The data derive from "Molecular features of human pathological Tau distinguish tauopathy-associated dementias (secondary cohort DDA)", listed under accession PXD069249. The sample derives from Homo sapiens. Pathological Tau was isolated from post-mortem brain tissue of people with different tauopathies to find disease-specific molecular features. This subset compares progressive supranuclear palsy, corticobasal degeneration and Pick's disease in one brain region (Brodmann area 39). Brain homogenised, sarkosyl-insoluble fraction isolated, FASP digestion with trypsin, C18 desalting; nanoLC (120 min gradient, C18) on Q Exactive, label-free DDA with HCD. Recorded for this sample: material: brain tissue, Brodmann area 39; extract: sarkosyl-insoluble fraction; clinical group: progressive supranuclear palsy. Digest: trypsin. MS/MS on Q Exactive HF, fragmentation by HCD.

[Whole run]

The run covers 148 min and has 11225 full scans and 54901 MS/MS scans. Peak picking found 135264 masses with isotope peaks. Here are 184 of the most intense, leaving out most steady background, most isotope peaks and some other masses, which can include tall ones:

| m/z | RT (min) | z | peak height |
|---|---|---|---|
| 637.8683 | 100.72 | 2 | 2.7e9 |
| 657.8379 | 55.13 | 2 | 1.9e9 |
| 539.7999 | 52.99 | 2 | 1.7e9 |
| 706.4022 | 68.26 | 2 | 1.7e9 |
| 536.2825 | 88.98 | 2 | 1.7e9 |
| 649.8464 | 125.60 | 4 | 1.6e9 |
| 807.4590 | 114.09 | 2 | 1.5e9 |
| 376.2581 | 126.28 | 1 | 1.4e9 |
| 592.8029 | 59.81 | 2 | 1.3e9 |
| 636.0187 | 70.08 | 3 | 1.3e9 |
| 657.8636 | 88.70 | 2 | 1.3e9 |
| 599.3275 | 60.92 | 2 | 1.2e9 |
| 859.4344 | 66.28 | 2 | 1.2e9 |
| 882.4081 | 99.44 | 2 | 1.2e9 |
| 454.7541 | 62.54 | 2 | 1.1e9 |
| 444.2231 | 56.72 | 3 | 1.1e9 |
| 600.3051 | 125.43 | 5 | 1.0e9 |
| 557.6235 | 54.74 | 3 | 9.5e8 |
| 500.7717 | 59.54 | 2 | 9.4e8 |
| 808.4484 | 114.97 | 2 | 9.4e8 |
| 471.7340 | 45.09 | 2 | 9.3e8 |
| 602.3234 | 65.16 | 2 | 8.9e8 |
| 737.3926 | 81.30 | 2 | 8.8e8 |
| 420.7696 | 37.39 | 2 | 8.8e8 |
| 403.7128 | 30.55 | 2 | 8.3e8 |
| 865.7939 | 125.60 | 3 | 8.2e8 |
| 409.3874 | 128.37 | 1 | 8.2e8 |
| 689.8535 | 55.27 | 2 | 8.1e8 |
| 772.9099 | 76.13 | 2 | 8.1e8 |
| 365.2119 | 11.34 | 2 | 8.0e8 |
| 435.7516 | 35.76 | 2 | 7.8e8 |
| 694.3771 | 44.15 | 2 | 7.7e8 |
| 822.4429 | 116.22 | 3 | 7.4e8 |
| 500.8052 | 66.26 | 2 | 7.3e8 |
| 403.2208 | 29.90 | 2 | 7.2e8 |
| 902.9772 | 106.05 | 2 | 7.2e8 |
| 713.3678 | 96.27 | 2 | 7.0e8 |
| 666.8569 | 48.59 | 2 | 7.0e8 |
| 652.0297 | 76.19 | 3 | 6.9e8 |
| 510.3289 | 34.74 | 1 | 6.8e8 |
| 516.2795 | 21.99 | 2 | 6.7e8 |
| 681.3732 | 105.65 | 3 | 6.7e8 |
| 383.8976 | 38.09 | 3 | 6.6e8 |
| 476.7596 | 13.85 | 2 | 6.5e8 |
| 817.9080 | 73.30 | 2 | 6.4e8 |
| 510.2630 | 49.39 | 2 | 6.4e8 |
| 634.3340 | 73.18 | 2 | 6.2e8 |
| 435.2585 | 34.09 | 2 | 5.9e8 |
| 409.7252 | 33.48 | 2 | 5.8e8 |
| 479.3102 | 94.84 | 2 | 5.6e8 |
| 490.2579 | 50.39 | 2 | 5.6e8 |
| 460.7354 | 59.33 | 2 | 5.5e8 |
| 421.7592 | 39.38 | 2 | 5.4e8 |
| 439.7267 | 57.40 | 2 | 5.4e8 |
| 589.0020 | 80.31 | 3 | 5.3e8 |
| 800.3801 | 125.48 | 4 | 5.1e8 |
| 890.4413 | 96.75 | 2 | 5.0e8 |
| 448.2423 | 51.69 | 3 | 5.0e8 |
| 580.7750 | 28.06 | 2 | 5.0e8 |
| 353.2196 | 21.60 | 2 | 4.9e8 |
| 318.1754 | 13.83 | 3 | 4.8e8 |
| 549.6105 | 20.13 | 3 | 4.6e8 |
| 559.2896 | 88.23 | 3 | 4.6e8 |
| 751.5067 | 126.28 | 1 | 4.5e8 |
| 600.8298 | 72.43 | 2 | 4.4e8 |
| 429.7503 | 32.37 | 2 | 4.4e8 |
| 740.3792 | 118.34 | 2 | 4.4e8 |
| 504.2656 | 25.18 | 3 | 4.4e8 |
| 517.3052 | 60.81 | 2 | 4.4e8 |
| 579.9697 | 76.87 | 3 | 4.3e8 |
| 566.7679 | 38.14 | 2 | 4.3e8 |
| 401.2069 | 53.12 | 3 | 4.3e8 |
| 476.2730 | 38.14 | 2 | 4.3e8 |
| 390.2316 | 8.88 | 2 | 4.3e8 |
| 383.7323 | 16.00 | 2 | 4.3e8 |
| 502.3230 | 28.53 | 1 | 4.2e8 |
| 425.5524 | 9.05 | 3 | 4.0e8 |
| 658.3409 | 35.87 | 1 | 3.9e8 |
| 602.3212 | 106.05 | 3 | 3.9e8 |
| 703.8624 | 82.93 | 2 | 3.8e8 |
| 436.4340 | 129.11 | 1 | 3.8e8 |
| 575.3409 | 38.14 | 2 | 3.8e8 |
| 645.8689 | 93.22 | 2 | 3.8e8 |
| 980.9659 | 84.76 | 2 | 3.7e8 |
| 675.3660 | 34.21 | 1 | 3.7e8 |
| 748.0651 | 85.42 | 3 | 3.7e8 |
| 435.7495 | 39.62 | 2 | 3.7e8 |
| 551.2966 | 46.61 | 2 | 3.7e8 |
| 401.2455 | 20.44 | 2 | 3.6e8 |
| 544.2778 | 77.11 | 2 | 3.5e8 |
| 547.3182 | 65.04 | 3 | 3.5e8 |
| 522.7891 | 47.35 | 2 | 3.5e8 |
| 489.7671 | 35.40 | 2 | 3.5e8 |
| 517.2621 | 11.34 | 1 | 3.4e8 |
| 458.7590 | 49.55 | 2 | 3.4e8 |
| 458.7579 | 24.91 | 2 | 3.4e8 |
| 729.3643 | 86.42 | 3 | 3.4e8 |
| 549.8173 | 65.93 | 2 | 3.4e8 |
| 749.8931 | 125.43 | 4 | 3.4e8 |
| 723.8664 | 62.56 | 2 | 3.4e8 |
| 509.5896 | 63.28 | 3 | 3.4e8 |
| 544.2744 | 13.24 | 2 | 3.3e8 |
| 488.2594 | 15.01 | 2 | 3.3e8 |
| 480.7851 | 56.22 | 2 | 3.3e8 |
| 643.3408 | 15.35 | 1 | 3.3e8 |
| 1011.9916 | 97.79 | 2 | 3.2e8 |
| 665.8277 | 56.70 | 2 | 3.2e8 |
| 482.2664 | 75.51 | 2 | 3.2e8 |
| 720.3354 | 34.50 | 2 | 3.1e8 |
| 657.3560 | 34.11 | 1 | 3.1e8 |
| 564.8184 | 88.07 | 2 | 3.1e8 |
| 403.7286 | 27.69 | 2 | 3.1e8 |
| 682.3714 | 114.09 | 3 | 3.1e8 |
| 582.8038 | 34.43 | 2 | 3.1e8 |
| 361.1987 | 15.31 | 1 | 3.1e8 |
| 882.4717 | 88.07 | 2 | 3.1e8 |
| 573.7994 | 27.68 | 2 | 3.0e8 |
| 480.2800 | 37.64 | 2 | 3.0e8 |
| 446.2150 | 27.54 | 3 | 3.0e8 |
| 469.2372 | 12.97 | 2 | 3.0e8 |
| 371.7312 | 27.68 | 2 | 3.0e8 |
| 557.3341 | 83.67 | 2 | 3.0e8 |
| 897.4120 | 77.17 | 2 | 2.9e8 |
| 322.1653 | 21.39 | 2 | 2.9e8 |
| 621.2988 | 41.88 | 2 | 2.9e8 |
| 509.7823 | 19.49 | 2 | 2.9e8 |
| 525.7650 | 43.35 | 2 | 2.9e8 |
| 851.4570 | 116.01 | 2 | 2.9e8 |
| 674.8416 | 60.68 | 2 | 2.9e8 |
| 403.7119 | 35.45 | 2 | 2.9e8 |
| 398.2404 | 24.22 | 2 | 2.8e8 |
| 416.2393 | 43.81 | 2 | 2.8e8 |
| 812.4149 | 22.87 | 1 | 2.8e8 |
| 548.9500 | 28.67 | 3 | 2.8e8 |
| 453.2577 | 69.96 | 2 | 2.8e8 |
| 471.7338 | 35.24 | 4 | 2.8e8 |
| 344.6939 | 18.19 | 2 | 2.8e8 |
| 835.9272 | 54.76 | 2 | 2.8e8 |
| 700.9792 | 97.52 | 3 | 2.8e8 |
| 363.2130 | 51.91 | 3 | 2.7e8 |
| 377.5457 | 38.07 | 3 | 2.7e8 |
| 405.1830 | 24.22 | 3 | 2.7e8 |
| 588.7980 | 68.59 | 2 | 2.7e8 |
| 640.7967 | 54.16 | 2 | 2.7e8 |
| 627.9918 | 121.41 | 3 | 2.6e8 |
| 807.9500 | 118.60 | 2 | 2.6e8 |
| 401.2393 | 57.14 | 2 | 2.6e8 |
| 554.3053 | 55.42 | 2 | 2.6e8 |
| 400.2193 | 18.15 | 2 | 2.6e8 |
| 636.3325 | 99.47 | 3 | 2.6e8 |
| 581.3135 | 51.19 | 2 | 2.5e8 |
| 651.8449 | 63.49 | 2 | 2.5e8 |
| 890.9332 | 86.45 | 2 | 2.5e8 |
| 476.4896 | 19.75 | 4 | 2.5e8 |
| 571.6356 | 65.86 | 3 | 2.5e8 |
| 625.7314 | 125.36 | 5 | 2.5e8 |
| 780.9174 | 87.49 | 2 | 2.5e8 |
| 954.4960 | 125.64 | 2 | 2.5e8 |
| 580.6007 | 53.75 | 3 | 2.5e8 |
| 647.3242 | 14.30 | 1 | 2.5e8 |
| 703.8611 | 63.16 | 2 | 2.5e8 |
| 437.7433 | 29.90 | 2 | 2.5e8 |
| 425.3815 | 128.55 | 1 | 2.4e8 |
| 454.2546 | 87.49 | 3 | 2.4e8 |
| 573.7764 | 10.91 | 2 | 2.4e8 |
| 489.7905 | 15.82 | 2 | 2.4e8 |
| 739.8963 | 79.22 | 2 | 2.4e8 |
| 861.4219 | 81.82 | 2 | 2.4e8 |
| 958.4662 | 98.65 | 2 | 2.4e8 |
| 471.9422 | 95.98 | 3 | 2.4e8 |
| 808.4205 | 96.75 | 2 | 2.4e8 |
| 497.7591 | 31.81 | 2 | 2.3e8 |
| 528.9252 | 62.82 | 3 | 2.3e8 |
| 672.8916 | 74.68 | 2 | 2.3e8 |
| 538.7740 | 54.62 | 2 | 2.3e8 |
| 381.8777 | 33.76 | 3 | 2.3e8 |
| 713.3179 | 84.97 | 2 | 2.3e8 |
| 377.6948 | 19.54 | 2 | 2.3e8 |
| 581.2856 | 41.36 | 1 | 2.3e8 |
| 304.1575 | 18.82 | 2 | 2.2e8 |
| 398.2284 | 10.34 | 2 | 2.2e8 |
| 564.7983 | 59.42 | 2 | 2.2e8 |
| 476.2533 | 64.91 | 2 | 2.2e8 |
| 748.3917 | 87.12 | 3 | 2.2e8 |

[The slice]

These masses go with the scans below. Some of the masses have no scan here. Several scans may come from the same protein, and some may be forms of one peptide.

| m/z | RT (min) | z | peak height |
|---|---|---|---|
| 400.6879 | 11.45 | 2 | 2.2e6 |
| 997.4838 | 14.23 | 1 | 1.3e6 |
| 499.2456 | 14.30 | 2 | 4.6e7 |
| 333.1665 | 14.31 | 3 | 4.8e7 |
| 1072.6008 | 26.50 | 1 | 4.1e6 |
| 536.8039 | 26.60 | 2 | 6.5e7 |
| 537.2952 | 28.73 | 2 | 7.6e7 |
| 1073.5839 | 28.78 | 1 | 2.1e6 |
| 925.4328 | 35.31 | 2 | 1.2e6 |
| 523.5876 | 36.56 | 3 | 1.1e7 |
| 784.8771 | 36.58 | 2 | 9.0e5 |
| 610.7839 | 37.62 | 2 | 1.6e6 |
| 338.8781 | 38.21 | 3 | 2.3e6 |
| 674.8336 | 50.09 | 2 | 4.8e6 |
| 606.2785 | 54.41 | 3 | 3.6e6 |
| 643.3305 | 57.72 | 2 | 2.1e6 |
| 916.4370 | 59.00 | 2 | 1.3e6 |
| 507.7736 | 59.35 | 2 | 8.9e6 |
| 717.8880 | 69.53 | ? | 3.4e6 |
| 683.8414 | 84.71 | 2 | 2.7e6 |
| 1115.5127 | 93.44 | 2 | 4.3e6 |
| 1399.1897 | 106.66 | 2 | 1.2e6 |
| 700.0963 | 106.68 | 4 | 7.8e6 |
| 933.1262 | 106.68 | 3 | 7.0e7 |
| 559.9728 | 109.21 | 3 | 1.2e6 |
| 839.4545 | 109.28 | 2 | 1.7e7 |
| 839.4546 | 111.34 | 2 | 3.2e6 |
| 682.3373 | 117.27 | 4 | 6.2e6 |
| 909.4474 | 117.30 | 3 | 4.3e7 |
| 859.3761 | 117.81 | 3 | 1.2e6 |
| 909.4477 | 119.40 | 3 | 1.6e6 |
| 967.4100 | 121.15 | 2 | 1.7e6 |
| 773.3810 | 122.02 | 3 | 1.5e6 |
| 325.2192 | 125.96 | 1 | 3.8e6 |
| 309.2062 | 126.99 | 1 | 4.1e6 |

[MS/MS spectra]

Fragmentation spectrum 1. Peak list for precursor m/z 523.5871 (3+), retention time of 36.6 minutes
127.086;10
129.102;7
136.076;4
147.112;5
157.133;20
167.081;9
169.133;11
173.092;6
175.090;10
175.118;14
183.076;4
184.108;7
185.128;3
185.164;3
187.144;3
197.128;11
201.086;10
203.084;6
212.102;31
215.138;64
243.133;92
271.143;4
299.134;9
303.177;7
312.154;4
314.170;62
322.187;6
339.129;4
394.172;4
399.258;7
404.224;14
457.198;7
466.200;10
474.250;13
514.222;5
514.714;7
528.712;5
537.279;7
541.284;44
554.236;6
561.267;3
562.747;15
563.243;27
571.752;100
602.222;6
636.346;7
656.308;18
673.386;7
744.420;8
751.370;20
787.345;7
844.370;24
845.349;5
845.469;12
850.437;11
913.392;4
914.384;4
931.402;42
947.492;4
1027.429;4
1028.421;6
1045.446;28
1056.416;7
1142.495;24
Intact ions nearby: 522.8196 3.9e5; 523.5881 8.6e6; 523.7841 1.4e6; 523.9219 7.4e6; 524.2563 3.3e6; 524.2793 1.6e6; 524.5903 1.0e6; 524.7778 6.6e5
Peak annotations: [(175.118, "y1 +R"), (303.177, "y2 +Q"), (404.224, "y3 +T"), (541.284, "y4 +H"), (271.143, "y4²⁺"), (656.308, "y5 +D"), (787.345, "y6 +M"), (844.370, "y7 +G"), (931.402, "y8 +S"), (466.200, "y8²⁺"), (1045.446, "y9 +N"), (1142.495, "y10 +P"), (571.752, "y10²⁺"), (243.133, "b2 +LE"), (314.170, "b3 +A"), (913.392, "y8-H2O"), (914.384, "y8-NH3"), (457.198, "y8-H2O²⁺"), (1027.429, "y9-H2O"), (1028.421, "y9-NH3"), (514.222, "y9-H2O²⁺"), (514.714, "y9-NH3²⁺"), (562.747, "y10-H2O²⁺"), (563.243, "y10-NH3²⁺"), (215.138, "a2"), (157.133, "internal AI-CO"), (173.092, "internal EA-CO"), (183.076, "internal EA-H2O"), (184.108, "internal PN-CO"), (185.128, "internal AI"), (201.086, "internal EA"), (212.102, "internal PN"), (299.134, "internal PNS"), (602.222, "internal PNSGMD")]
ID: LEAIPNSGMDHTQR, near certain, 99%

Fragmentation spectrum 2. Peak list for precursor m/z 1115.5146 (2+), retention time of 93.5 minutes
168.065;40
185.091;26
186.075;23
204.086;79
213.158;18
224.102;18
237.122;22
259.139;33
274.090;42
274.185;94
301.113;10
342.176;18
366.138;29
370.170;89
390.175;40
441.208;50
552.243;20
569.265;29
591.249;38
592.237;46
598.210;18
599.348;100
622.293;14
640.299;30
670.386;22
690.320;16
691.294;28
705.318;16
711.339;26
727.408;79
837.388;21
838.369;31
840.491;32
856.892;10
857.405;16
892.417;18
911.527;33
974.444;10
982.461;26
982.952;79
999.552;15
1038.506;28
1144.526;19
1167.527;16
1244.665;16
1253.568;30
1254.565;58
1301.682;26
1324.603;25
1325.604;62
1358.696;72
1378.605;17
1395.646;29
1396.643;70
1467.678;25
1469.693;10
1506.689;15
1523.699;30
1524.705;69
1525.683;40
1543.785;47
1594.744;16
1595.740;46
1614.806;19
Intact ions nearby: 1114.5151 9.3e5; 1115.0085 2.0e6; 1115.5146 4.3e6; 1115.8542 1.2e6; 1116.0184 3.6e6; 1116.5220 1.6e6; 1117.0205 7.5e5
Peak annotations: [(274.185, "y2 +VR"), (599.348, "y5 +PLD"), (670.386, "y6 +A"), (727.408, "y7 +G"), (840.491, "y8 +L"), (911.527, "y9 +A"), (1244.665, "y12 +GFE"), (1301.682, "y13 +G"), (1358.696, "y14 +G"), (1543.785, "y16 +GQ"), (1614.806, "y17 +A"), (598.210, "b7-H2O"), (301.113, "internal AGGD")]
ID: EGEAGGDAGQGGGFEALGAPLDVR, very likely, 90%

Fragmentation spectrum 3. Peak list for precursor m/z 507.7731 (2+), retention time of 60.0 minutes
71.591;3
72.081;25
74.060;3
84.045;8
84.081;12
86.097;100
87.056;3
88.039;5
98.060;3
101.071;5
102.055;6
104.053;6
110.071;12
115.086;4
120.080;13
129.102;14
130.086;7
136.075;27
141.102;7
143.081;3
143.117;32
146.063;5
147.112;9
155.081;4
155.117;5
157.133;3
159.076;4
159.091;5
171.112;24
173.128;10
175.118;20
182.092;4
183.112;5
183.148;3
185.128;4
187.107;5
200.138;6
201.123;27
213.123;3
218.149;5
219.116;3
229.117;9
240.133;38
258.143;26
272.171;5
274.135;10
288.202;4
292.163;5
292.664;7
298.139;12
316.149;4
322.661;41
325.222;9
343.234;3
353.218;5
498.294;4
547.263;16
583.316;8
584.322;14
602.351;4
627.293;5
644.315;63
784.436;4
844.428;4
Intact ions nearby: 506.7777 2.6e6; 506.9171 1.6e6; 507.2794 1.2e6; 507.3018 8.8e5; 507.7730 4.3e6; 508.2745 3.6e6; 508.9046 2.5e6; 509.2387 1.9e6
Peak annotations: [(175.118, "y1 +R"), (547.263, "y5"), (274.135, "y5²⁺"), (644.315, "y6 +P"), (322.661, "y6²⁺"), (844.428, "y8 +SL"), (171.112, "b2 +GL"), (258.143, "b3 +S"), (627.293, "y6-NH3"), (240.133, "b3-H2O"), (353.218, "b4-H2O"), (143.117, "a2"), (173.128, "internal LS-CO"), (183.112, "internal LS-H2O"), (201.123, "internal LS"), (74.060, "imm T"), (86.097, "imm L/I")]
ID: GLSLPPACTR, near certain, 99%

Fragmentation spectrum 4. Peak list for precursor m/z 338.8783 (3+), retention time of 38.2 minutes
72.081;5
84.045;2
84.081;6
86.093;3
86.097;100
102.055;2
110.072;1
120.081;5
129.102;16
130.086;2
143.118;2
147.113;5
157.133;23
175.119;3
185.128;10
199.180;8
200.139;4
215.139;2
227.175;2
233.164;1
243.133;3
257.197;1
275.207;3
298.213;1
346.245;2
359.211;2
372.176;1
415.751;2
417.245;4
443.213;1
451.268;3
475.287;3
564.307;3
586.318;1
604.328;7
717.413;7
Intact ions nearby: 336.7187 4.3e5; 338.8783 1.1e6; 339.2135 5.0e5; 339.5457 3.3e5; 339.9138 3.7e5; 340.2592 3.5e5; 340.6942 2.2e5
Peak annotations: [(147.113, "y1 +K"), (275.207, "y2 +K"), (346.245, "y3 +A"), (475.287, "y4 +E"), (604.328, "y5 +E"), (717.413, "y6 +L"), (359.211, "y6²⁺"), (415.751, "y7²⁺ +L"), (451.268, "y8²⁺ +A"), (185.128, "b2 +IA"), (298.213, "b3 +L"), (129.102, "y1-H2O"), (130.086, "y1-NH3"), (257.197, "y2-H2O"), (586.318, "y5-H2O"), (157.133, "a2"), (199.180, "internal LL-CO"), (200.139, "internal AK"), (215.139, "internal LE-CO"), (227.175, "internal LL"), (243.133, "internal LE"), (372.176, "internal LEE"), (443.213, "internal LEEA"), (84.045, "imm E-H2O"), (84.081, "imm K-NH3"), (86.097, "imm L/I"), (102.055, "imm E")]
ID: IALLEEAKK, near certain, 99%

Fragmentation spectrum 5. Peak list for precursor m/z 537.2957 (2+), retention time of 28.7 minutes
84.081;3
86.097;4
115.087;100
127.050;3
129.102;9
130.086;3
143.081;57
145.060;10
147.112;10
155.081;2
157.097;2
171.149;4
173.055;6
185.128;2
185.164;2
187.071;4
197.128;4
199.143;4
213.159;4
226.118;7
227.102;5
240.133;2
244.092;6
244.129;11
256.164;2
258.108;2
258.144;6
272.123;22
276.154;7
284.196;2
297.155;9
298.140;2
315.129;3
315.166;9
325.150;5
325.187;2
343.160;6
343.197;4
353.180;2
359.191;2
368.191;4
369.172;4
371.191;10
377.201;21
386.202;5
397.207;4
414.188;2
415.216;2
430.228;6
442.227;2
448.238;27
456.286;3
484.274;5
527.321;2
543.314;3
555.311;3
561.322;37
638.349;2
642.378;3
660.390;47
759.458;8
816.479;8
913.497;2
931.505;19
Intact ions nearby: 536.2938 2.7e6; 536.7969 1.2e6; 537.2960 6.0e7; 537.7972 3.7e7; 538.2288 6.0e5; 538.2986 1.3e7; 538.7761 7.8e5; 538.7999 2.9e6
Peak annotations: [(147.112, "y1 +K"), (276.154, "y2 +E"), (377.201, "y3 +T"), (448.238, "y4 +A"), (561.322, "y5 +L"), (660.390, "y6 +V"), (759.458, "y7 +V"), (816.479, "y8 +G"), (931.505, "y9 +N(deam)"), (143.081, "b2 +AA"), (258.108, "b3 +N(deam)"), (315.129, "b4 +G"), (129.102, "y1-H2O"), (130.086, "y1-NH3"), (258.144, "y2-H2O"), (359.191, "y3-H2O"), (430.228, "y4-H2O"), (543.314, "y5-H2O"), (642.378, "y6-H2O"), (913.497, "y9-H2O"), (115.087, "a2"), (145.060, "internal N(deam)G-CO"), (157.097, "internal GV"), (171.149, "internal VV-CO"), (173.055, "internal N(deam)G"), (185.128, "internal LA"), (185.164, "internal VL-CO"), (187.071, "internal AN(deam)"), (199.143, "internal VV"), (213.159, "internal VL"), (244.092, "internal AN(deam)G"), (256.164, "internal GVV"), (272.123, "internal N(deam)GV"), (284.196, "internal VLA"), (343.160, "internal AN(deam)GV"), (371.191, "internal N(deam)GVV"), (415.216, "internal LATE"), (84.081, "imm K-NH3"), (86.097, "imm L/I")]
ID: AAN(deam)GVVLATEK, near certain, 99%

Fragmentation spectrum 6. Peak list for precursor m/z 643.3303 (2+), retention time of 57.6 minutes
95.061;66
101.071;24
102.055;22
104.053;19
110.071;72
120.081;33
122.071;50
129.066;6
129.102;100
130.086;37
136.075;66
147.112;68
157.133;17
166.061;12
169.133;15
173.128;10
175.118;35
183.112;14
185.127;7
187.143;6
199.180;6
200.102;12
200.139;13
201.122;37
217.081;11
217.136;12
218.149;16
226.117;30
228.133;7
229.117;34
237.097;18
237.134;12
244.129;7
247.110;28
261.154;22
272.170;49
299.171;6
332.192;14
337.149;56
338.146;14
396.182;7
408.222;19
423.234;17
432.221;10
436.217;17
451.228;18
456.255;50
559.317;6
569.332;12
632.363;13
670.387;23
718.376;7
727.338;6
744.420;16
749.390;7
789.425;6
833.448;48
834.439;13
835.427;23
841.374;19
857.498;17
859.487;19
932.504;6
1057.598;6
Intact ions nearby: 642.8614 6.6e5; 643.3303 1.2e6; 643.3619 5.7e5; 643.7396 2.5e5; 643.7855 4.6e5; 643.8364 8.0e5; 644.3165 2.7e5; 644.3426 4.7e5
Peak annotations: [(147.112, "y1 +K"), (218.149, "y2 +A"), (718.376, "y6"), (932.504, "y8 +LT"), (841.374, "b7"), (129.102, "y1-H2O"), (130.086, "y1-NH3"), (200.139, "y2-H2O"), (201.122, "y2-NH3"), (102.055, "imm E"), (110.071, "imm H")]
ID: HESLTSWNLAK, near certain, 99%

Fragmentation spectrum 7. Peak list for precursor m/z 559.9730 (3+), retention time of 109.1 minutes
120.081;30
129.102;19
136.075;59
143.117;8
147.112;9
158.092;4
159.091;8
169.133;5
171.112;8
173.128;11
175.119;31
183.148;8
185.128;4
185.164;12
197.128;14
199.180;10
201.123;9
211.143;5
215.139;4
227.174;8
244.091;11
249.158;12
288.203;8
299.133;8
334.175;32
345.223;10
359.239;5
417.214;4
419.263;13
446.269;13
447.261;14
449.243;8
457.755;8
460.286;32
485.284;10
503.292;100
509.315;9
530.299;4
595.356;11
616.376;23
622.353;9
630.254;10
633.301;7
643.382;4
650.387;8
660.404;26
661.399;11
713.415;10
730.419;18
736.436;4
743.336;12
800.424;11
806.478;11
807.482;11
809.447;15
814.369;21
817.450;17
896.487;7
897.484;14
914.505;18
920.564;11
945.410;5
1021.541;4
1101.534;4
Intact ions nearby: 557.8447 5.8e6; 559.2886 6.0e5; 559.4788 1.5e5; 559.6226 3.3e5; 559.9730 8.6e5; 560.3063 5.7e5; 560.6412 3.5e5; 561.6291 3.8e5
Peak annotations: [(175.119, "y1 +R"), (288.203, "y2 +L"), (345.223, "y3 +G"), (446.269, "y4 +T"), (503.292, "y5 +G"), (616.376, "y6 +L"), (730.419, "y7 +N"), (817.450, "y8 +S"), (914.505, "y9 +P"), (457.755, "y9²⁺"), (171.112, "b2 +LG"), (334.175, "b3 +Y"), (447.261, "b4 +I"), (661.399, "b6 +LT"), (158.092, "y1-NH3"), (485.284, "y5-H2O"), (800.424, "y8-NH3"), (896.487, "y9-H2O"), (897.484, "y9-NH3"), (449.243, "y9-NH3²⁺"), (1101.534, "y11-NH3"), (643.382, "b6-H2O"), (143.117, "a2"), (419.263, "a4"), (197.128, "internal LT-H2O"), (199.180, "internal IL-CO"), (215.139, "internal LT"), (227.174, "internal IL"), (299.133, "internal PSN"), (136.075, "imm Y")]
ID: LGYILTCPSNLGTGLR, near certain, 99%

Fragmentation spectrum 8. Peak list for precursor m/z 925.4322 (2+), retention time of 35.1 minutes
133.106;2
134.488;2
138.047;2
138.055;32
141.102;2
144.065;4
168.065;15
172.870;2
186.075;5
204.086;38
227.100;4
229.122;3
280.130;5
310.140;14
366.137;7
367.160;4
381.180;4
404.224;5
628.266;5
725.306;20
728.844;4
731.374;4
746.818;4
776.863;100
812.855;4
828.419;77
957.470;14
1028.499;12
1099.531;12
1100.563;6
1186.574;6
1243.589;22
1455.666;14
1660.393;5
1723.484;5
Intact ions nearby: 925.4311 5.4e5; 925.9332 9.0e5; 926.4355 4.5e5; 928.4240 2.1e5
Peak annotations: [(404.224, "y4"), (828.419, "y8"), (957.470, "y9 +E"), (1028.499, "y10 +A"), (1099.531, "y11 +A"), (1186.574, "y12 +S"), (1243.589, "y13 +G"), (1455.666, "y15 +PN(deam)"), (776.863, "y16²⁺ +P"), (227.100, "b2 +EP"), (280.130, "b3-H2O"), (310.140, "internal PPN(deam)"), (367.160, "internal PPN(deam)G")]
ID: EPAPPN(deam)GSAAEPPTEAASR, very likely, 90%

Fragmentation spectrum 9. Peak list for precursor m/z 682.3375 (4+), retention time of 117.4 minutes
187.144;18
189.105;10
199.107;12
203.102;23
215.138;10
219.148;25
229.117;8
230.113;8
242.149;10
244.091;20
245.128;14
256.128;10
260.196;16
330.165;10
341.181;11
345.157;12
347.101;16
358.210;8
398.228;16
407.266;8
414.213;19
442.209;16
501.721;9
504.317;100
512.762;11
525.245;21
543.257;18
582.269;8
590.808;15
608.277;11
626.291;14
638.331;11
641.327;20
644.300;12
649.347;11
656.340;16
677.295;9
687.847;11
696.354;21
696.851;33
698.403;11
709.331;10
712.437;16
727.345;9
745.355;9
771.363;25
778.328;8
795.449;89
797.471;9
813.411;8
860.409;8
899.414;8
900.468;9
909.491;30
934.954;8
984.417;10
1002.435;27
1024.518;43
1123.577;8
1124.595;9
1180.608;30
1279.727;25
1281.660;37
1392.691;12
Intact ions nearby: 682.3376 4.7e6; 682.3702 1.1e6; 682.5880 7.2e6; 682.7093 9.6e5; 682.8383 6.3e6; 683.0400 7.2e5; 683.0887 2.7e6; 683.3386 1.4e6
Peak annotations: [(260.196, "y2 +IK"), (407.266, "y3 +F"), (504.317, "y4 +P"), (698.403, "y6 +GH"), (795.449, "y7 +P"), (398.228, "y7²⁺"), (909.491, "y8 +N"), (1024.518, "y9 +D"), (512.762, "y9²⁺"), (1123.577, "y10 +V"), (1180.608, "y11 +G"), (590.808, "y11²⁺"), (1281.660, "y12 +T"), (641.327, "y12²⁺"), (813.411, "y15²⁺ +CIQ"), (934.954, "y17²⁺ +DQ"), (203.102, "b2 +TT"), (644.300, "b6"), (745.355, "b7 +T"), (1392.691, "y13-NH3"), (696.354, "y13-H2O²⁺"), (696.851, "y13-NH3²⁺"), (626.291, "b6-H2O"), (727.345, "b7-H2O"), (187.144, "internal TL-CO"), (199.107, "internal TP"), (215.138, "internal TL"), (229.117, "internal LD"), (230.113, "internal QT"), (242.149, "internal IQ"), (244.091, "internal DQ"), (245.128, "internal PF"), (256.128, "internal PTG"), (330.165, "internal TLD"), (345.157, "internal TGW"), (347.101, "internal DQC"), (358.210, "internal PFI"), (442.209, "internal PTGW"), (543.257, "internal PTGWT"), (649.347, "internal PGHPFI"), (656.340, "internal PTGWTL")]
ID: TTPTGWTLDQCIQTGVDNPGHPFIK, near certain, 99%

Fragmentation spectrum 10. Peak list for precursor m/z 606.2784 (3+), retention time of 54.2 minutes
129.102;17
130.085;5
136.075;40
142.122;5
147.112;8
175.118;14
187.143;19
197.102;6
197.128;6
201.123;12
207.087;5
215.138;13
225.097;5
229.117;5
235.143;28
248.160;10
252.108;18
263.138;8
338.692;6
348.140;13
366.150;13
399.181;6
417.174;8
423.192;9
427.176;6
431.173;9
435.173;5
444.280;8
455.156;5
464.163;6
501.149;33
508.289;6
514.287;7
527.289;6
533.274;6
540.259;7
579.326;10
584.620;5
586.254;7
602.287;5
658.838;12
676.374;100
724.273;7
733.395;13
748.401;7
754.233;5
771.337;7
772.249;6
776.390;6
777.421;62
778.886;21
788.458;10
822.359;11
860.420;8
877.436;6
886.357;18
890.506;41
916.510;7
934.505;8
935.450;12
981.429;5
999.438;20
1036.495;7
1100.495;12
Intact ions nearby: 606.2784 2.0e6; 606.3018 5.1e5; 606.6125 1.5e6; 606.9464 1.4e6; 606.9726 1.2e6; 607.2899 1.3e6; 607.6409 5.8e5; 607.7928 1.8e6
Peak annotations: [(175.118, "y1 +R"), (508.289, "y4 +VYA"), (579.326, "y5 +A"), (676.374, "y6 +P"), (338.692, "y6²⁺"), (777.421, "y7 +T"), (890.506, "y8 +L"), (514.287, "y9²⁺ +H"), (658.838, "y12²⁺ +MAS"), (252.108, "b2 +HN"), (366.150, "b3 +N"), (501.149, "b4 +C(diox)"), (464.163, "b8²⁺"), (348.140, "b3-H2O"), (772.249, "b7-H2O"), (455.156, "b8-H2O²⁺"), (187.143, "internal LT-CO"), (197.102, "internal SH-CO"), (197.128, "internal LT-H2O"), (207.087, "internal SH-H2O"), (215.138, "internal LT"), (225.097, "internal SH"), (235.143, "internal VY-CO"), (263.138, "internal VY"), (427.176, "internal MASH"), (136.075, "imm Y")]
ID: HNNC(diox)MASHLTPAVYAR, very likely, 90%

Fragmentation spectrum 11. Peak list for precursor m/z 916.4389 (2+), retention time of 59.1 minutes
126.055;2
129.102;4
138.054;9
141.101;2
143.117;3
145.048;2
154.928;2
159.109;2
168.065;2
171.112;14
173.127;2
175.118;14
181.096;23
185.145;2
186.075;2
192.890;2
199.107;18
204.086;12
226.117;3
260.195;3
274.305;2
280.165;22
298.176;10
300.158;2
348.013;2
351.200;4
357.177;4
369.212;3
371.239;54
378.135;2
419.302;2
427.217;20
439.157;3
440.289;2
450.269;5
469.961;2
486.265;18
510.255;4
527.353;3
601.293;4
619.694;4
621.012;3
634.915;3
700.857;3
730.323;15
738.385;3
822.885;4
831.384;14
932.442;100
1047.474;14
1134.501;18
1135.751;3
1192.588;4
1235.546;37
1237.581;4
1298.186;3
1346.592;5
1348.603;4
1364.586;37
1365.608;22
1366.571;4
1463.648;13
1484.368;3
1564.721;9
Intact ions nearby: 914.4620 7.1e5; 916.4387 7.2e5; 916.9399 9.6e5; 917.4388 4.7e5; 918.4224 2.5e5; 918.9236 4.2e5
Peak annotations: [(175.118, "y1 +R"), (371.239, "y3 +PV"), (486.265, "y4 +D"), (601.293, "y5 +D"), (932.442, "y8 +PYA"), (1047.474, "y9 +D"), (1134.501, "y10 +S"), (1235.546, "y11 +T"), (1364.586, "y12 +E"), (1463.648, "y13 +V"), (1564.721, "y14 +T"), (831.384, "y15²⁺ +P"), (171.112, "b2 +VA"), (369.212, "b4 +PT"), (1346.592, "b13"), (351.200, "b4-H2O"), (450.269, "b5-H2O"), (143.117, "a2"), (181.096, "internal PT-H2O"), (199.107, "internal PT"), (280.165, "internal PTV-H2O"), (298.176, "internal PTV"), (427.217, "internal PTVE")]
ID: VAPTVETSDPYADDPVR, near certain, 99%

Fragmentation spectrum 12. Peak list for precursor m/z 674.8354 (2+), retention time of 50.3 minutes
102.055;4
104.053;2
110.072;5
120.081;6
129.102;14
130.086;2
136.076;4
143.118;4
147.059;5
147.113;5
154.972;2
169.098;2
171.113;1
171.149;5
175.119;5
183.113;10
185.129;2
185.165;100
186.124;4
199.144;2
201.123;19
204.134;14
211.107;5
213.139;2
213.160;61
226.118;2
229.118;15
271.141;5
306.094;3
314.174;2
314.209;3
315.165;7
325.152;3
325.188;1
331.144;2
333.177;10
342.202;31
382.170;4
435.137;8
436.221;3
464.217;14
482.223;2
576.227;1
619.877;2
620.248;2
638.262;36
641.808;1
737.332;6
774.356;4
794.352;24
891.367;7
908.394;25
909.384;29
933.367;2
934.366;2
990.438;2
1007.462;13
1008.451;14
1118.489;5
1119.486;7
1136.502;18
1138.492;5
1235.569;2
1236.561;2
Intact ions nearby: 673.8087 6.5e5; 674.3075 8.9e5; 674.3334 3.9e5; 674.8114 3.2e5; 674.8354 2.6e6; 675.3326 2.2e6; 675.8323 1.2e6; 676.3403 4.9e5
Peak annotations: [(147.113, "y1 +K"), (204.134, "y2 +G"), (333.177, "y3 +E"), (464.217, "y4 +M"), (638.262, "y5 +C(pam)"), (737.332, "y6 +V"), (794.352, "y7 +G"), (908.394, "y8 +N"), (1007.462, "y9 +V"), (1136.502, "y10 +E"), (1235.569, "y11 +V"), (213.160, "b2 +IV"), (342.202, "b3 +E"), (129.102, "y1-H2O"), (130.086, "y1-NH3"), (186.124, "y2-H2O"), (315.165, "y3-H2O"), (620.248, "y5-H2O"), (891.367, "y8-NH3"), (990.438, "y9-NH3"), (1118.489, "y10-H2O"), (1119.486, "y10-NH3"), (185.165, "a2"), (314.209, "a3"), (201.123, "internal VE-CO"), (211.107, "internal VE-H2O"), (229.118, "internal VE"), (271.141, "internal VNG"), (306.094, "internal C(pam)M"), (331.144, "internal GVC(pam)"), (435.137, "internal C(pam)ME"), (102.055, "imm E"), (104.053, "imm M")]
ID: IVEVNGVC(pam)MEGK, very likely, 90%

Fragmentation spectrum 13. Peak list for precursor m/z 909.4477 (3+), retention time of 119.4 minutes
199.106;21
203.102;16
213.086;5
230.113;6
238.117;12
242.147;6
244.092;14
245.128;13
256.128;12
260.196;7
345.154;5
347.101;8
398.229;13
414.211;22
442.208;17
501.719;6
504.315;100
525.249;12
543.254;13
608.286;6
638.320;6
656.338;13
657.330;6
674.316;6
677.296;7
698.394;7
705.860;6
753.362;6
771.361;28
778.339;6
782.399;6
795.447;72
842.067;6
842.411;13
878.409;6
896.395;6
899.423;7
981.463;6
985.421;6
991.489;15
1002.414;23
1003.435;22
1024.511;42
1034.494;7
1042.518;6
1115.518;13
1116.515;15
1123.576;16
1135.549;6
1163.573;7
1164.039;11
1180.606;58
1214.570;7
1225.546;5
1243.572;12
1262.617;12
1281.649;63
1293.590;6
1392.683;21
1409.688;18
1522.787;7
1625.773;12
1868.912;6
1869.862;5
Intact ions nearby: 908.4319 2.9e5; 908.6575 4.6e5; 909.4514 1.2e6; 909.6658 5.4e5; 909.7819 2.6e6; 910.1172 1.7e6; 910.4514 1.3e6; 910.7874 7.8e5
Same neutral mass as scan 9, at another charge, but 2 min later. The peaks in common include scan 9's y4, y6, y7, y7²⁺, y9, y10, y11 and y12.
Peak annotations: [(260.196, "y2 +IK"), (504.315, "y4 +PF"), (698.394, "y6 +GH"), (795.447, "y7 +P"), (398.229, "y7²⁺"), (1024.511, "y9 +DN"), (1123.576, "y10 +V"), (1180.606, "y11 +G"), (1281.649, "y12 +T"), (1522.787, "y14 +IQ"), (1868.912, "y17 +DQC"), (991.489, "y18²⁺ +L"), (1163.573, "y21²⁺ +GWT"), (1262.617, "y23²⁺ +PT"), (203.102, "b2 +TT"), (1392.683, "y13-NH3"), (1225.546, "b23-NH3²⁺"), (199.106, "internal TP"), (230.113, "internal QT"), (238.117, "internal PTG-H2O"), (242.147, "internal IQ"), (244.092, "internal DQ"), (245.128, "internal PF"), (256.128, "internal PTG"), (345.154, "internal TGW"), (347.101, "internal DQC"), (442.208, "internal PTGW"), (543.254, "internal PTGWT"), (656.338, "internal PTGWTL")]
ID: TTPTGWTLDQCIQTGVDNPGHPFIK, near certain, 99%

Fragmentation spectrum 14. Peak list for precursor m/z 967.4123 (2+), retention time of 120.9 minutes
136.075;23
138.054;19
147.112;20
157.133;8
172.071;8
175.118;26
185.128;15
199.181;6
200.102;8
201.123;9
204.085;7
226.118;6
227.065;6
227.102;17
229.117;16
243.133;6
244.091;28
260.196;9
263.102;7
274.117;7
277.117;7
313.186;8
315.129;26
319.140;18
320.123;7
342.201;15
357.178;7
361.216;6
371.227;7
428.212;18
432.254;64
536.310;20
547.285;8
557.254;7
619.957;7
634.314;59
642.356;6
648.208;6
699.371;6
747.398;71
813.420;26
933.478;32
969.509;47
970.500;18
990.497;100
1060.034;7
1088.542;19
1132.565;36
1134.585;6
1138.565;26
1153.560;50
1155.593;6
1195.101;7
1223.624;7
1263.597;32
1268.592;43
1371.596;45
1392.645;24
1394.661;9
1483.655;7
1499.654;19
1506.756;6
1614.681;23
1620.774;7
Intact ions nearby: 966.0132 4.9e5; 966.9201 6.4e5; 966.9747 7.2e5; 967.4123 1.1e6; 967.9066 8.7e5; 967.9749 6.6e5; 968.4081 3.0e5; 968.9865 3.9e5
Peak annotations: no ion series assigned
ID: none found
A peptide near this m/z would explain some peaks: IAQDLEMYGVNYFEIK/2 at m/z 966.97, with y1 147.112, b2 185.128, y2 260.196, b3 313.186, b4 428.212, y4 536.310, y5 699.371, y6 813.420, y8 969.509, y9 1132.565, y11 1392.645

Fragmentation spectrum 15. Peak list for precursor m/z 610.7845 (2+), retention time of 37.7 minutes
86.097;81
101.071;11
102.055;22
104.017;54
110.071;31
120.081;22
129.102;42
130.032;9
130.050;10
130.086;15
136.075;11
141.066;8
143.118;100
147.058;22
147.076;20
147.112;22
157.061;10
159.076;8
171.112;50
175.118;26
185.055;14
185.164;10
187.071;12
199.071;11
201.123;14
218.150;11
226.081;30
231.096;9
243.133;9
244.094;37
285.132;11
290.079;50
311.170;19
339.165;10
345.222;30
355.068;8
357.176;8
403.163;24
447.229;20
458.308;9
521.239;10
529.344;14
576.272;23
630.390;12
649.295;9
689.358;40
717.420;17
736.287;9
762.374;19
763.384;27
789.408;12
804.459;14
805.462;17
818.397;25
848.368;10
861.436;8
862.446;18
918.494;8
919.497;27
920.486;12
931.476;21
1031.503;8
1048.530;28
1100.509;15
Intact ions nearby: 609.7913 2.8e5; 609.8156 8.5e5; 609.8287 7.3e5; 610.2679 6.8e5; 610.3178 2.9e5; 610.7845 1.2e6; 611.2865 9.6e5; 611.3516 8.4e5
Peak annotations: [(175.118, "y1 +R"), (447.229, "y4 +TNG"), (576.272, "y5 +E"), (689.358, "y6 +L"), (818.397, "y7 +E"), (931.476, "y8 +L"), (290.079, "b2 +C(pam)D"), (403.163, "b3 +L"), (147.058, "a1"), (86.097, "imm L/I"), (102.055, "imm E")]
ID: C(pam)DLELETNGR, likely, 70%

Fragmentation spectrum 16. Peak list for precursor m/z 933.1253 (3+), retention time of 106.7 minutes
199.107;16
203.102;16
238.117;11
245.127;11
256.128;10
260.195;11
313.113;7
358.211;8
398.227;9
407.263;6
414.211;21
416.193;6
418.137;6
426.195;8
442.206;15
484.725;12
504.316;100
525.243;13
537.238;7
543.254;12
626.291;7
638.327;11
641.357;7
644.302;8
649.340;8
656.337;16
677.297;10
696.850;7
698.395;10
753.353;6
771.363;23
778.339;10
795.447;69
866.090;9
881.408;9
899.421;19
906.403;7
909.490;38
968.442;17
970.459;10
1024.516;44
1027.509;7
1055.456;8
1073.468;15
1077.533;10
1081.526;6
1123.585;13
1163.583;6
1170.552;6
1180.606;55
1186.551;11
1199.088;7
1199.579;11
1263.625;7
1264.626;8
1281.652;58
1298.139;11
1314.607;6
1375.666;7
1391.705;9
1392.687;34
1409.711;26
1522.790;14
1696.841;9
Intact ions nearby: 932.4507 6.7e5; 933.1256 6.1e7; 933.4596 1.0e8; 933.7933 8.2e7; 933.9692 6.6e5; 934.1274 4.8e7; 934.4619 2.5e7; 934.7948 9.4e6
Relative to scan 13, this peptide measures about 71.03 Da heavier. The peaks in common include that scan's y6, y7, y7²⁺, y9, y10, y11, y12 and y14. Moved by the same mass, divided by the ion's charge: that scan's y21²⁺ to 1199.088, y23²⁺ to 1298.139.
Peak annotations: [(260.195, "y2 +IK"), (407.263, "y3 +F"), (504.316, "y4 +P"), (698.395, "y6 +GH"), (795.447, "y7 +P"), (398.227, "y7²⁺"), (909.490, "y8 +N"), (1024.516, "y9 +D"), (1123.585, "y10 +V"), (1180.606, "y11 +G"), (1281.652, "y12 +T"), (1409.711, "y13 +Q"), (1522.790, "y14 +I"), (1696.841, "y15 +C(pam)"), (970.459, "y17²⁺ +DQ"), (1077.533, "y19²⁺ +TL"), (1199.088, "y21²⁺ +GW"), (1298.139, "y23²⁺ +PT"), (203.102, "b2 +TT"), (644.302, "b6"), (1163.583, "y11-NH3"), (1264.626, "y12-NH3"), (1391.705, "y13-H2O"), (1392.687, "y13-NH3"), (696.850, "y13-NH3²⁺"), (626.291, "b6-H2O"), (199.107, "internal TP"), (238.117, "internal PTG-H2O"), (245.127, "internal PF"), (256.128, "internal PTG"), (358.211, "internal PFI"), (416.193, "internal QC(pam)I"), (418.137, "internal DQC(pam)"), (426.195, "internal VDNP"), (442.206, "internal PTGW"), (543.254, "internal PTGWT"), (649.340, "internal PGHPFI"), (656.337, "internal PTGWTL")]
ID: TTPTGWTLDQC(pam)IQTGVDNPGHPFIK, very likely, 90%

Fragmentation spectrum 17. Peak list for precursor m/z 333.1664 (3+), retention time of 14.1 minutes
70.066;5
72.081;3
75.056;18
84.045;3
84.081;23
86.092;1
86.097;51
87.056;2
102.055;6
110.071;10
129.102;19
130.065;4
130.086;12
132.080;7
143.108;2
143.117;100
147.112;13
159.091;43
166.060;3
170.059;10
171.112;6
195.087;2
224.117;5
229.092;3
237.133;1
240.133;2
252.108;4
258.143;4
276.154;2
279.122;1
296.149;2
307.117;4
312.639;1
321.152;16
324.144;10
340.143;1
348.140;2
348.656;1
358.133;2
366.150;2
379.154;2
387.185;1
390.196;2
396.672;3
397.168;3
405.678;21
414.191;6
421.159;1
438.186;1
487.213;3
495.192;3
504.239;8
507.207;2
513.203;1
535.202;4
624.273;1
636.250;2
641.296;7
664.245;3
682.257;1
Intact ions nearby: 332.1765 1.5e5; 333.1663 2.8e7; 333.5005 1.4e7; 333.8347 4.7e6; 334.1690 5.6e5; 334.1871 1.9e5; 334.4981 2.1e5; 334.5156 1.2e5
Peak annotations: [(147.112, "y1 +K"), (276.154, "y2 +E"), (390.196, "y3 +N"), (504.239, "y4 +N"), (641.296, "y5 +H"), (321.152, "y5²⁺"), (414.191, "y6²⁺ +W"), (171.112, "b2 +GI"), (129.102, "y1-H2O"), (130.086, "y1-NH3"), (258.143, "y2-H2O"), (487.213, "y4-NH3"), (624.273, "y5-NH3"), (312.639, "y5-NH3²⁺"), (405.678, "y6-NH3²⁺"), (143.117, "a2"), (229.092, "internal NN"), (252.108, "internal HN"), (296.149, "internal WH-CO"), (324.144, "internal WH"), (358.133, "internal NNE"), (366.150, "internal HNN"), (438.186, "internal WHN"), (495.192, "internal HNNE"), (84.045, "imm E-H2O"), (84.081, "imm K-NH3"), (86.097, "imm L/I"), (87.056, "imm N"), (102.055, "imm E"), (110.071, "imm H"), (159.091, "imm W")]
ID: GIWHNNEK, near certain, 99%

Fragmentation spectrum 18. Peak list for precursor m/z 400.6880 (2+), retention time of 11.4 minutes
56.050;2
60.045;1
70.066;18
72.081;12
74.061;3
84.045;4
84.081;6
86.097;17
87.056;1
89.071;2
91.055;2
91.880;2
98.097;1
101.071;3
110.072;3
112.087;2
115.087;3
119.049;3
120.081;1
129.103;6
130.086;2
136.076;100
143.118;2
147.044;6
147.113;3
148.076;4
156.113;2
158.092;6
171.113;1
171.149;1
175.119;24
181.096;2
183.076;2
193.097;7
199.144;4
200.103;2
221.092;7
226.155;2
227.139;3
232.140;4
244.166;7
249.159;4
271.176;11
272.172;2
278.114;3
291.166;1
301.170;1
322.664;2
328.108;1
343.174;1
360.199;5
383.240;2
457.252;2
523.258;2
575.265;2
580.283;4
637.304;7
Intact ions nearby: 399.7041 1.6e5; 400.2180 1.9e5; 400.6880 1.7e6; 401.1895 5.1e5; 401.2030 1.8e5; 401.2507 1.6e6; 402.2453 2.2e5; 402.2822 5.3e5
Peak annotations: [(175.119, "y1 +R"), (232.140, "y2 +G"), (360.199, "y4 +GA"), (523.258, "y5 +Y"), (278.114, "b3 +GGY"), (158.092, "y1-NH3"), (343.174, "y4-NH3"), (87.056, "a2"), (193.097, "internal GY-CO"), (221.092, "internal GY"), (112.087, "imm R-NH3"), (136.076, "imm Y")]
ID: GGYYGAGR, long shot, 35%

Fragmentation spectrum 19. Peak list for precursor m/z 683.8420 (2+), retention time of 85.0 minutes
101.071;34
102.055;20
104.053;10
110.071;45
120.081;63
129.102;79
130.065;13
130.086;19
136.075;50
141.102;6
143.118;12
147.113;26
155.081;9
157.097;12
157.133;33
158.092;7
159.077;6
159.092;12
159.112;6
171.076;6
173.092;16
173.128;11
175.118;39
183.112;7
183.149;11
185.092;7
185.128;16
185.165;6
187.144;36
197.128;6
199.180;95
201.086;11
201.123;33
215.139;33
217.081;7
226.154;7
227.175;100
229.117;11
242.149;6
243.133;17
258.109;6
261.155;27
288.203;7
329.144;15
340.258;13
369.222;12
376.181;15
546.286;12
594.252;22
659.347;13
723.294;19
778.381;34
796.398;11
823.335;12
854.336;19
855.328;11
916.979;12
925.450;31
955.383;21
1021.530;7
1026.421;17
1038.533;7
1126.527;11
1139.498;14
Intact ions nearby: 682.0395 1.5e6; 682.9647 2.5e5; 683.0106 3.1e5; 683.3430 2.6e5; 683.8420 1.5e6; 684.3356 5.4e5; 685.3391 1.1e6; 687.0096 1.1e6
Peak annotations: [(175.118, "y1 +R"), (778.381, "y8"), (925.450, "y9 +F"), (1038.533, "y10 +L"), (201.086, "b2 +AE"), (329.144, "b3 +Q"), (158.092, "y1-NH3"), (173.092, "a2"), (101.071, "imm Q"), (102.055, "imm E"), (120.081, "imm F")]
ID: AEQLFSSALCAAR, very likely, 90%

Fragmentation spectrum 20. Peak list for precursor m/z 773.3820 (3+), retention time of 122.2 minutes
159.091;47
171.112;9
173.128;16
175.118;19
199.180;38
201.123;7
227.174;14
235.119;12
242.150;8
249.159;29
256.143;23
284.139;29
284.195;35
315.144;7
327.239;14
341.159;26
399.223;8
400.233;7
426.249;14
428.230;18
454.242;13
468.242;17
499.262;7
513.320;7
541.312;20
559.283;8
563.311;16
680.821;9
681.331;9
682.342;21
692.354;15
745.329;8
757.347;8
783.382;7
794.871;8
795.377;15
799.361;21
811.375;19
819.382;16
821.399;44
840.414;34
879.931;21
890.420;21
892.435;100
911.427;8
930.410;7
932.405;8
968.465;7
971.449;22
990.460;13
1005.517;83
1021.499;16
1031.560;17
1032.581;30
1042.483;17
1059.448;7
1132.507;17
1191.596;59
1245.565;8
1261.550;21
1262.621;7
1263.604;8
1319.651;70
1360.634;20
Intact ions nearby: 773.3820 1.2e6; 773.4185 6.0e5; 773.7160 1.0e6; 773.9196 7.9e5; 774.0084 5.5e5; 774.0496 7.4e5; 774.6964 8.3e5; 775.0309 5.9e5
Peak annotations: [(819.382, "y6"), (890.420, "y7 +A"), (1132.507, "y9 +NQ"), (1261.550, "y10 +E"), (1360.634, "y11 +V"), (680.821, "y11²⁺"), (745.329, "y12²⁺ +E"), (794.871, "y13²⁺ +V"), (879.931, "y15²⁺ +GI"), (1021.499, "y17²⁺ +PW"), (681.331, "y17³⁺"), (249.159, "a2"), (159.091, "imm W")]
ID: LYPWGIVEVENQAHC(pam)DFVK, likely, 65%

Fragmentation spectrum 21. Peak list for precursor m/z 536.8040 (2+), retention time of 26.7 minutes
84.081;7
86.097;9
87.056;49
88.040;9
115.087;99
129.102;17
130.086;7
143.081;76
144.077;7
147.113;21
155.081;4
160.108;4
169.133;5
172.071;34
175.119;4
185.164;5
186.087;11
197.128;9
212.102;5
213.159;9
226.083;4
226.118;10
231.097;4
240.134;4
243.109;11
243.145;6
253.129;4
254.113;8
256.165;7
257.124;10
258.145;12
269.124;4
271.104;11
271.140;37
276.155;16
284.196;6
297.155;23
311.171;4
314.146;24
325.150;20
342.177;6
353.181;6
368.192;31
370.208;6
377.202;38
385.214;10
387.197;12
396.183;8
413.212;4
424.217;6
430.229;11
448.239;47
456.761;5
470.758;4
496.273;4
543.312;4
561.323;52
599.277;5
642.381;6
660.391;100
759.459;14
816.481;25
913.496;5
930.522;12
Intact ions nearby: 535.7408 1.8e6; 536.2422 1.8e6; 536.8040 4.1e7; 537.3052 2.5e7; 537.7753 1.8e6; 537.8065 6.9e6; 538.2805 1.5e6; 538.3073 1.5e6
Relative to scan 5, this peptide measures about 0.98 Da lighter. Recurring here: that scan's y1, y2, y3, y4, y5, y6, y7 and y8. Moved by the same mass: scan 5's b3 to 257.124, b4 to 314.146, y9 to 930.522.
Peak annotations: [(147.113, "y1 +K"), (276.155, "y2 +E"), (377.202, "y3 +T"), (448.239, "y4 +A"), (561.323, "y5 +L"), (660.391, "y6 +V"), (759.459, "y7 +V"), (816.481, "y8 +G"), (930.522, "y9 +N"), (143.081, "b2 +AA"), (257.124, "b3 +N"), (314.146, "b4 +G"), (413.212, "b5 +V"), (129.102, "y1-H2O"), (130.086, "y1-NH3"), (258.145, "y2-H2O"), (430.229, "y4-H2O"), (543.312, "y5-H2O"), (642.381, "y6-H2O"), (913.496, "y9-NH3"), (456.761, "y9-H2O²⁺"), (396.183, "b5-NH3"), (115.087, "a2"), (144.077, "internal NG-CO"), (172.071, "internal NG"), (185.164, "internal VL-CO"), (186.087, "internal AN"), (213.159, "internal VL"), (231.097, "internal TE"), (243.109, "internal ANG"), (256.165, "internal GVV"), (271.140, "internal NGV"), (284.196, "internal VLA"), (342.177, "internal ANGV"), (370.208, "internal NGVV"), (84.081, "imm K-NH3"), (86.097, "imm L/I"), (87.056, "imm N")]
ID: AANGVVLATEK, near certain, 99%

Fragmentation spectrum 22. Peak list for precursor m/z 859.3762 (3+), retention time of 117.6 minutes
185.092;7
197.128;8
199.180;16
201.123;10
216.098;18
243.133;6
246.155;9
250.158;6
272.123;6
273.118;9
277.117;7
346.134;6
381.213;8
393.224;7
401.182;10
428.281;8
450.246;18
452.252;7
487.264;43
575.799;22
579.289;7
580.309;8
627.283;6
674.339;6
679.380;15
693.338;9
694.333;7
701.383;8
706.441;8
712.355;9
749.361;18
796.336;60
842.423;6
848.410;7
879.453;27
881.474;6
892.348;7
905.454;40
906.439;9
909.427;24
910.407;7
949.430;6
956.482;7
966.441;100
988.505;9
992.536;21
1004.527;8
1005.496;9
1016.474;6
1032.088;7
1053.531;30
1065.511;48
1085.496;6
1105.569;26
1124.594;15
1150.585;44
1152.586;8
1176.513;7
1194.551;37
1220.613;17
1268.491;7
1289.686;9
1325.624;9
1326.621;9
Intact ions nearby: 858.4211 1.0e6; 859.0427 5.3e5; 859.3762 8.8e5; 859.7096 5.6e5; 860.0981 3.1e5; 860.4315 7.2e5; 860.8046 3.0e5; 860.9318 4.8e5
Peak annotations: [(450.246, "y4"), (579.289, "y5 +E"), (693.338, "y6 +N"), (796.336, "y7 +C"), (909.427, "y8 +I"), (966.441, "y9 +G"), (1065.511, "y10 +V"), (1194.551, "y11 +E"), (949.430, "y17²⁺"), (1268.491, "b11"), (346.134, "b3-H2O"), (892.348, "b8-H2O")]
ID: ESFEGQMTEDNIEVGICNEAGFR with an M+1 precursor, very likely, 90%

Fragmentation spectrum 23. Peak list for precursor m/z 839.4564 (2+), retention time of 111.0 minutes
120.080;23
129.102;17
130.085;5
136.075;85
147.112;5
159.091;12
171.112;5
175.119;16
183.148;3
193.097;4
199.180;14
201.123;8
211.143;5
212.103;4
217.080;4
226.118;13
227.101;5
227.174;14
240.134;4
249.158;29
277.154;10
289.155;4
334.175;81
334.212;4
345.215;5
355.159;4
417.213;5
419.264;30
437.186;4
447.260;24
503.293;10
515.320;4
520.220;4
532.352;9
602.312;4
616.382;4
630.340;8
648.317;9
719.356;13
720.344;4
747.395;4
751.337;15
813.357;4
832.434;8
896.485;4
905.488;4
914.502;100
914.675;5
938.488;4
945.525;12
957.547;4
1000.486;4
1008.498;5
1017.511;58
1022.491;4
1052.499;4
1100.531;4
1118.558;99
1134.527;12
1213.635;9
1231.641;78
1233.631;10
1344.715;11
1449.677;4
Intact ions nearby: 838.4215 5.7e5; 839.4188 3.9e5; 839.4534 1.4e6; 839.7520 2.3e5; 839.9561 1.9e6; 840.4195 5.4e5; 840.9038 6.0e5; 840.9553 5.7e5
The same neutral mass as scan 7, at another charge, but 2 min later. Recurring here: scan 7's b2, b3, b4, y1, y5, y6 and y9.
Peak annotations: [(175.119, "y1 +R"), (503.293, "y5"), (616.382, "y6 +L"), (914.502, "y9 +PSN"), (1017.511, "y10 +C"), (1118.558, "y11 +T"), (1231.641, "y12 +L"), (1344.715, "y13 +I"), (171.112, "b2 +LG"), (334.175, "b3 +Y"), (447.260, "b4 +I"), (896.485, "y9-H2O"), (1000.486, "y10-NH3"), (1213.635, "y12-H2O"), (419.264, "a4"), (199.180, "internal IL-CO"), (227.174, "internal IL"), (249.158, "internal YI-CO"), (277.154, "internal YI"), (136.075, "imm Y")]
ID: LGYILTCPSNLGTGLR, near certain, 99%

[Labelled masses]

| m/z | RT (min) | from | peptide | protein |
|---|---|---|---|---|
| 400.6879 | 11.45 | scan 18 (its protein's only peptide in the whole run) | GGYYGAGR (only a guess) | HNRNPH3, if the peptide is right (rests on one peptide) |
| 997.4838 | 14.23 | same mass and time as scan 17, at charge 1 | GIWHNNEK | CKMT1A |
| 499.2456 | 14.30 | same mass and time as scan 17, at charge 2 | GIWHNNEK | CKMT1A |
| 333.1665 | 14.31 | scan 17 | GIWHNNEK | CKMT1A |
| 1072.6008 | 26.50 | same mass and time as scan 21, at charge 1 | AANGVVLATEK | PSMA2 |
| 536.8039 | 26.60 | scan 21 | AANGVVLATEK | PSMA2 |
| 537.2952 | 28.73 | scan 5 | AAN(deam)GVVLATEK | PSMA2 |
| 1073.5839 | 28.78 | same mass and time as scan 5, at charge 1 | AAN(deam)GVVLATEK | PSMA2 |
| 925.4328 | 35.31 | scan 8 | EPAPPN(deam)GSAAEPPTEAASR | PALM |
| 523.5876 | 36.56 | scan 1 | LEAIPNSGMDHTQR | SLC44A1 |
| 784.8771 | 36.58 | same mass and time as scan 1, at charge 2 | LEAIPNSGMDHTQR | SLC44A1 |
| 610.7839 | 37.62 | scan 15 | C(pam)DLELETNGR (uncertain) | TGM2, if the peptide is right |
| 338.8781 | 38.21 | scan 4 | IALLEEAKK | RDX |
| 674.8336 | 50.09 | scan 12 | IVEVNGVC(pam)MEGK | NHERF1 |
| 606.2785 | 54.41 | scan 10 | HNNC(diox)MASHLTPAVYAR | CKMT1A |
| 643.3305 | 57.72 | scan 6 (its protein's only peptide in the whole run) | HESLTSWNLAK | FAM162B (rests on one peptide) |
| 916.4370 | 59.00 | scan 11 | VAPTVETSDPYADDPVR | SUOX |
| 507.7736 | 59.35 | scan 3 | GLSLPPACTR | CKMT1A (or a close relative) |
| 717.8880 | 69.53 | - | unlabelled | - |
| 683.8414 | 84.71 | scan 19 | AEQLFSSALCAAR | PDXP |
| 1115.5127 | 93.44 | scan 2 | EGEAGGDAGQGGGFEALGAPLDVR | KBTBD11 |
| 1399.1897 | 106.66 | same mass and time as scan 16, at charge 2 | TTPTGWTLDQC(pam)IQTGVDNPGHPFIK | CKMT1A |
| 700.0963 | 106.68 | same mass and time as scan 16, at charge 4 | TTPTGWTLDQC(pam)IQTGVDNPGHPFIK | CKMT1A |
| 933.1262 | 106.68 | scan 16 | TTPTGWTLDQC(pam)IQTGVDNPGHPFIK | CKMT1A |
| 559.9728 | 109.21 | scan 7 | LGYILTCPSNLGTGLR | CKMT1A (or a close relative) |
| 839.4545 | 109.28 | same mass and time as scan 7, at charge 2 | LGYILTCPSNLGTGLR | CKMT1A (or a close relative) |
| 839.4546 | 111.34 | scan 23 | LGYILTCPSNLGTGLR | CKMT1A (or a close relative) |
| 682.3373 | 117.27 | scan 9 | TTPTGWTLDQCIQTGVDNPGHPFIK | CKMT1A |
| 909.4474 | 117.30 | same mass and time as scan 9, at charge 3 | TTPTGWTLDQCIQTGVDNPGHPFIK | CKMT1A |
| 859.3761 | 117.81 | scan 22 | ESFEGQMTEDNIEVGICNEAGFR with an M+1 precursor | PSMA2 |
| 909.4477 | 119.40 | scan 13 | TTPTGWTLDQCIQTGVDNPGHPFIK | CKMT1A |
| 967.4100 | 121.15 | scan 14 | unlabelled | - |
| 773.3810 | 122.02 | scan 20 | LYPWGIVEVENQAHC(pam)DFVK (uncertain) | SEPTIN5, if the peptide is right |
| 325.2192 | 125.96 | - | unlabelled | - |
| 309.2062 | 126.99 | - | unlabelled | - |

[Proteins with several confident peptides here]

- Scans 3, 7, 9, 10, 13, 16, 17 and 23: 5 peptides of Creatine kinase U-type, mitochondrial (CKMT1A, P12532). These scans cover residues 59-74, 79-103, 172-181, 249-256 and 310-325 of its 417 residues. 2 of the peptides could also come from a close relative.
- Scans 5, 21 and 22: 2 peptides of Proteasome subunit alpha type-2 (PSMA2, P25787). These scans cover residues 40-50 and 197-219 of its 234 residues.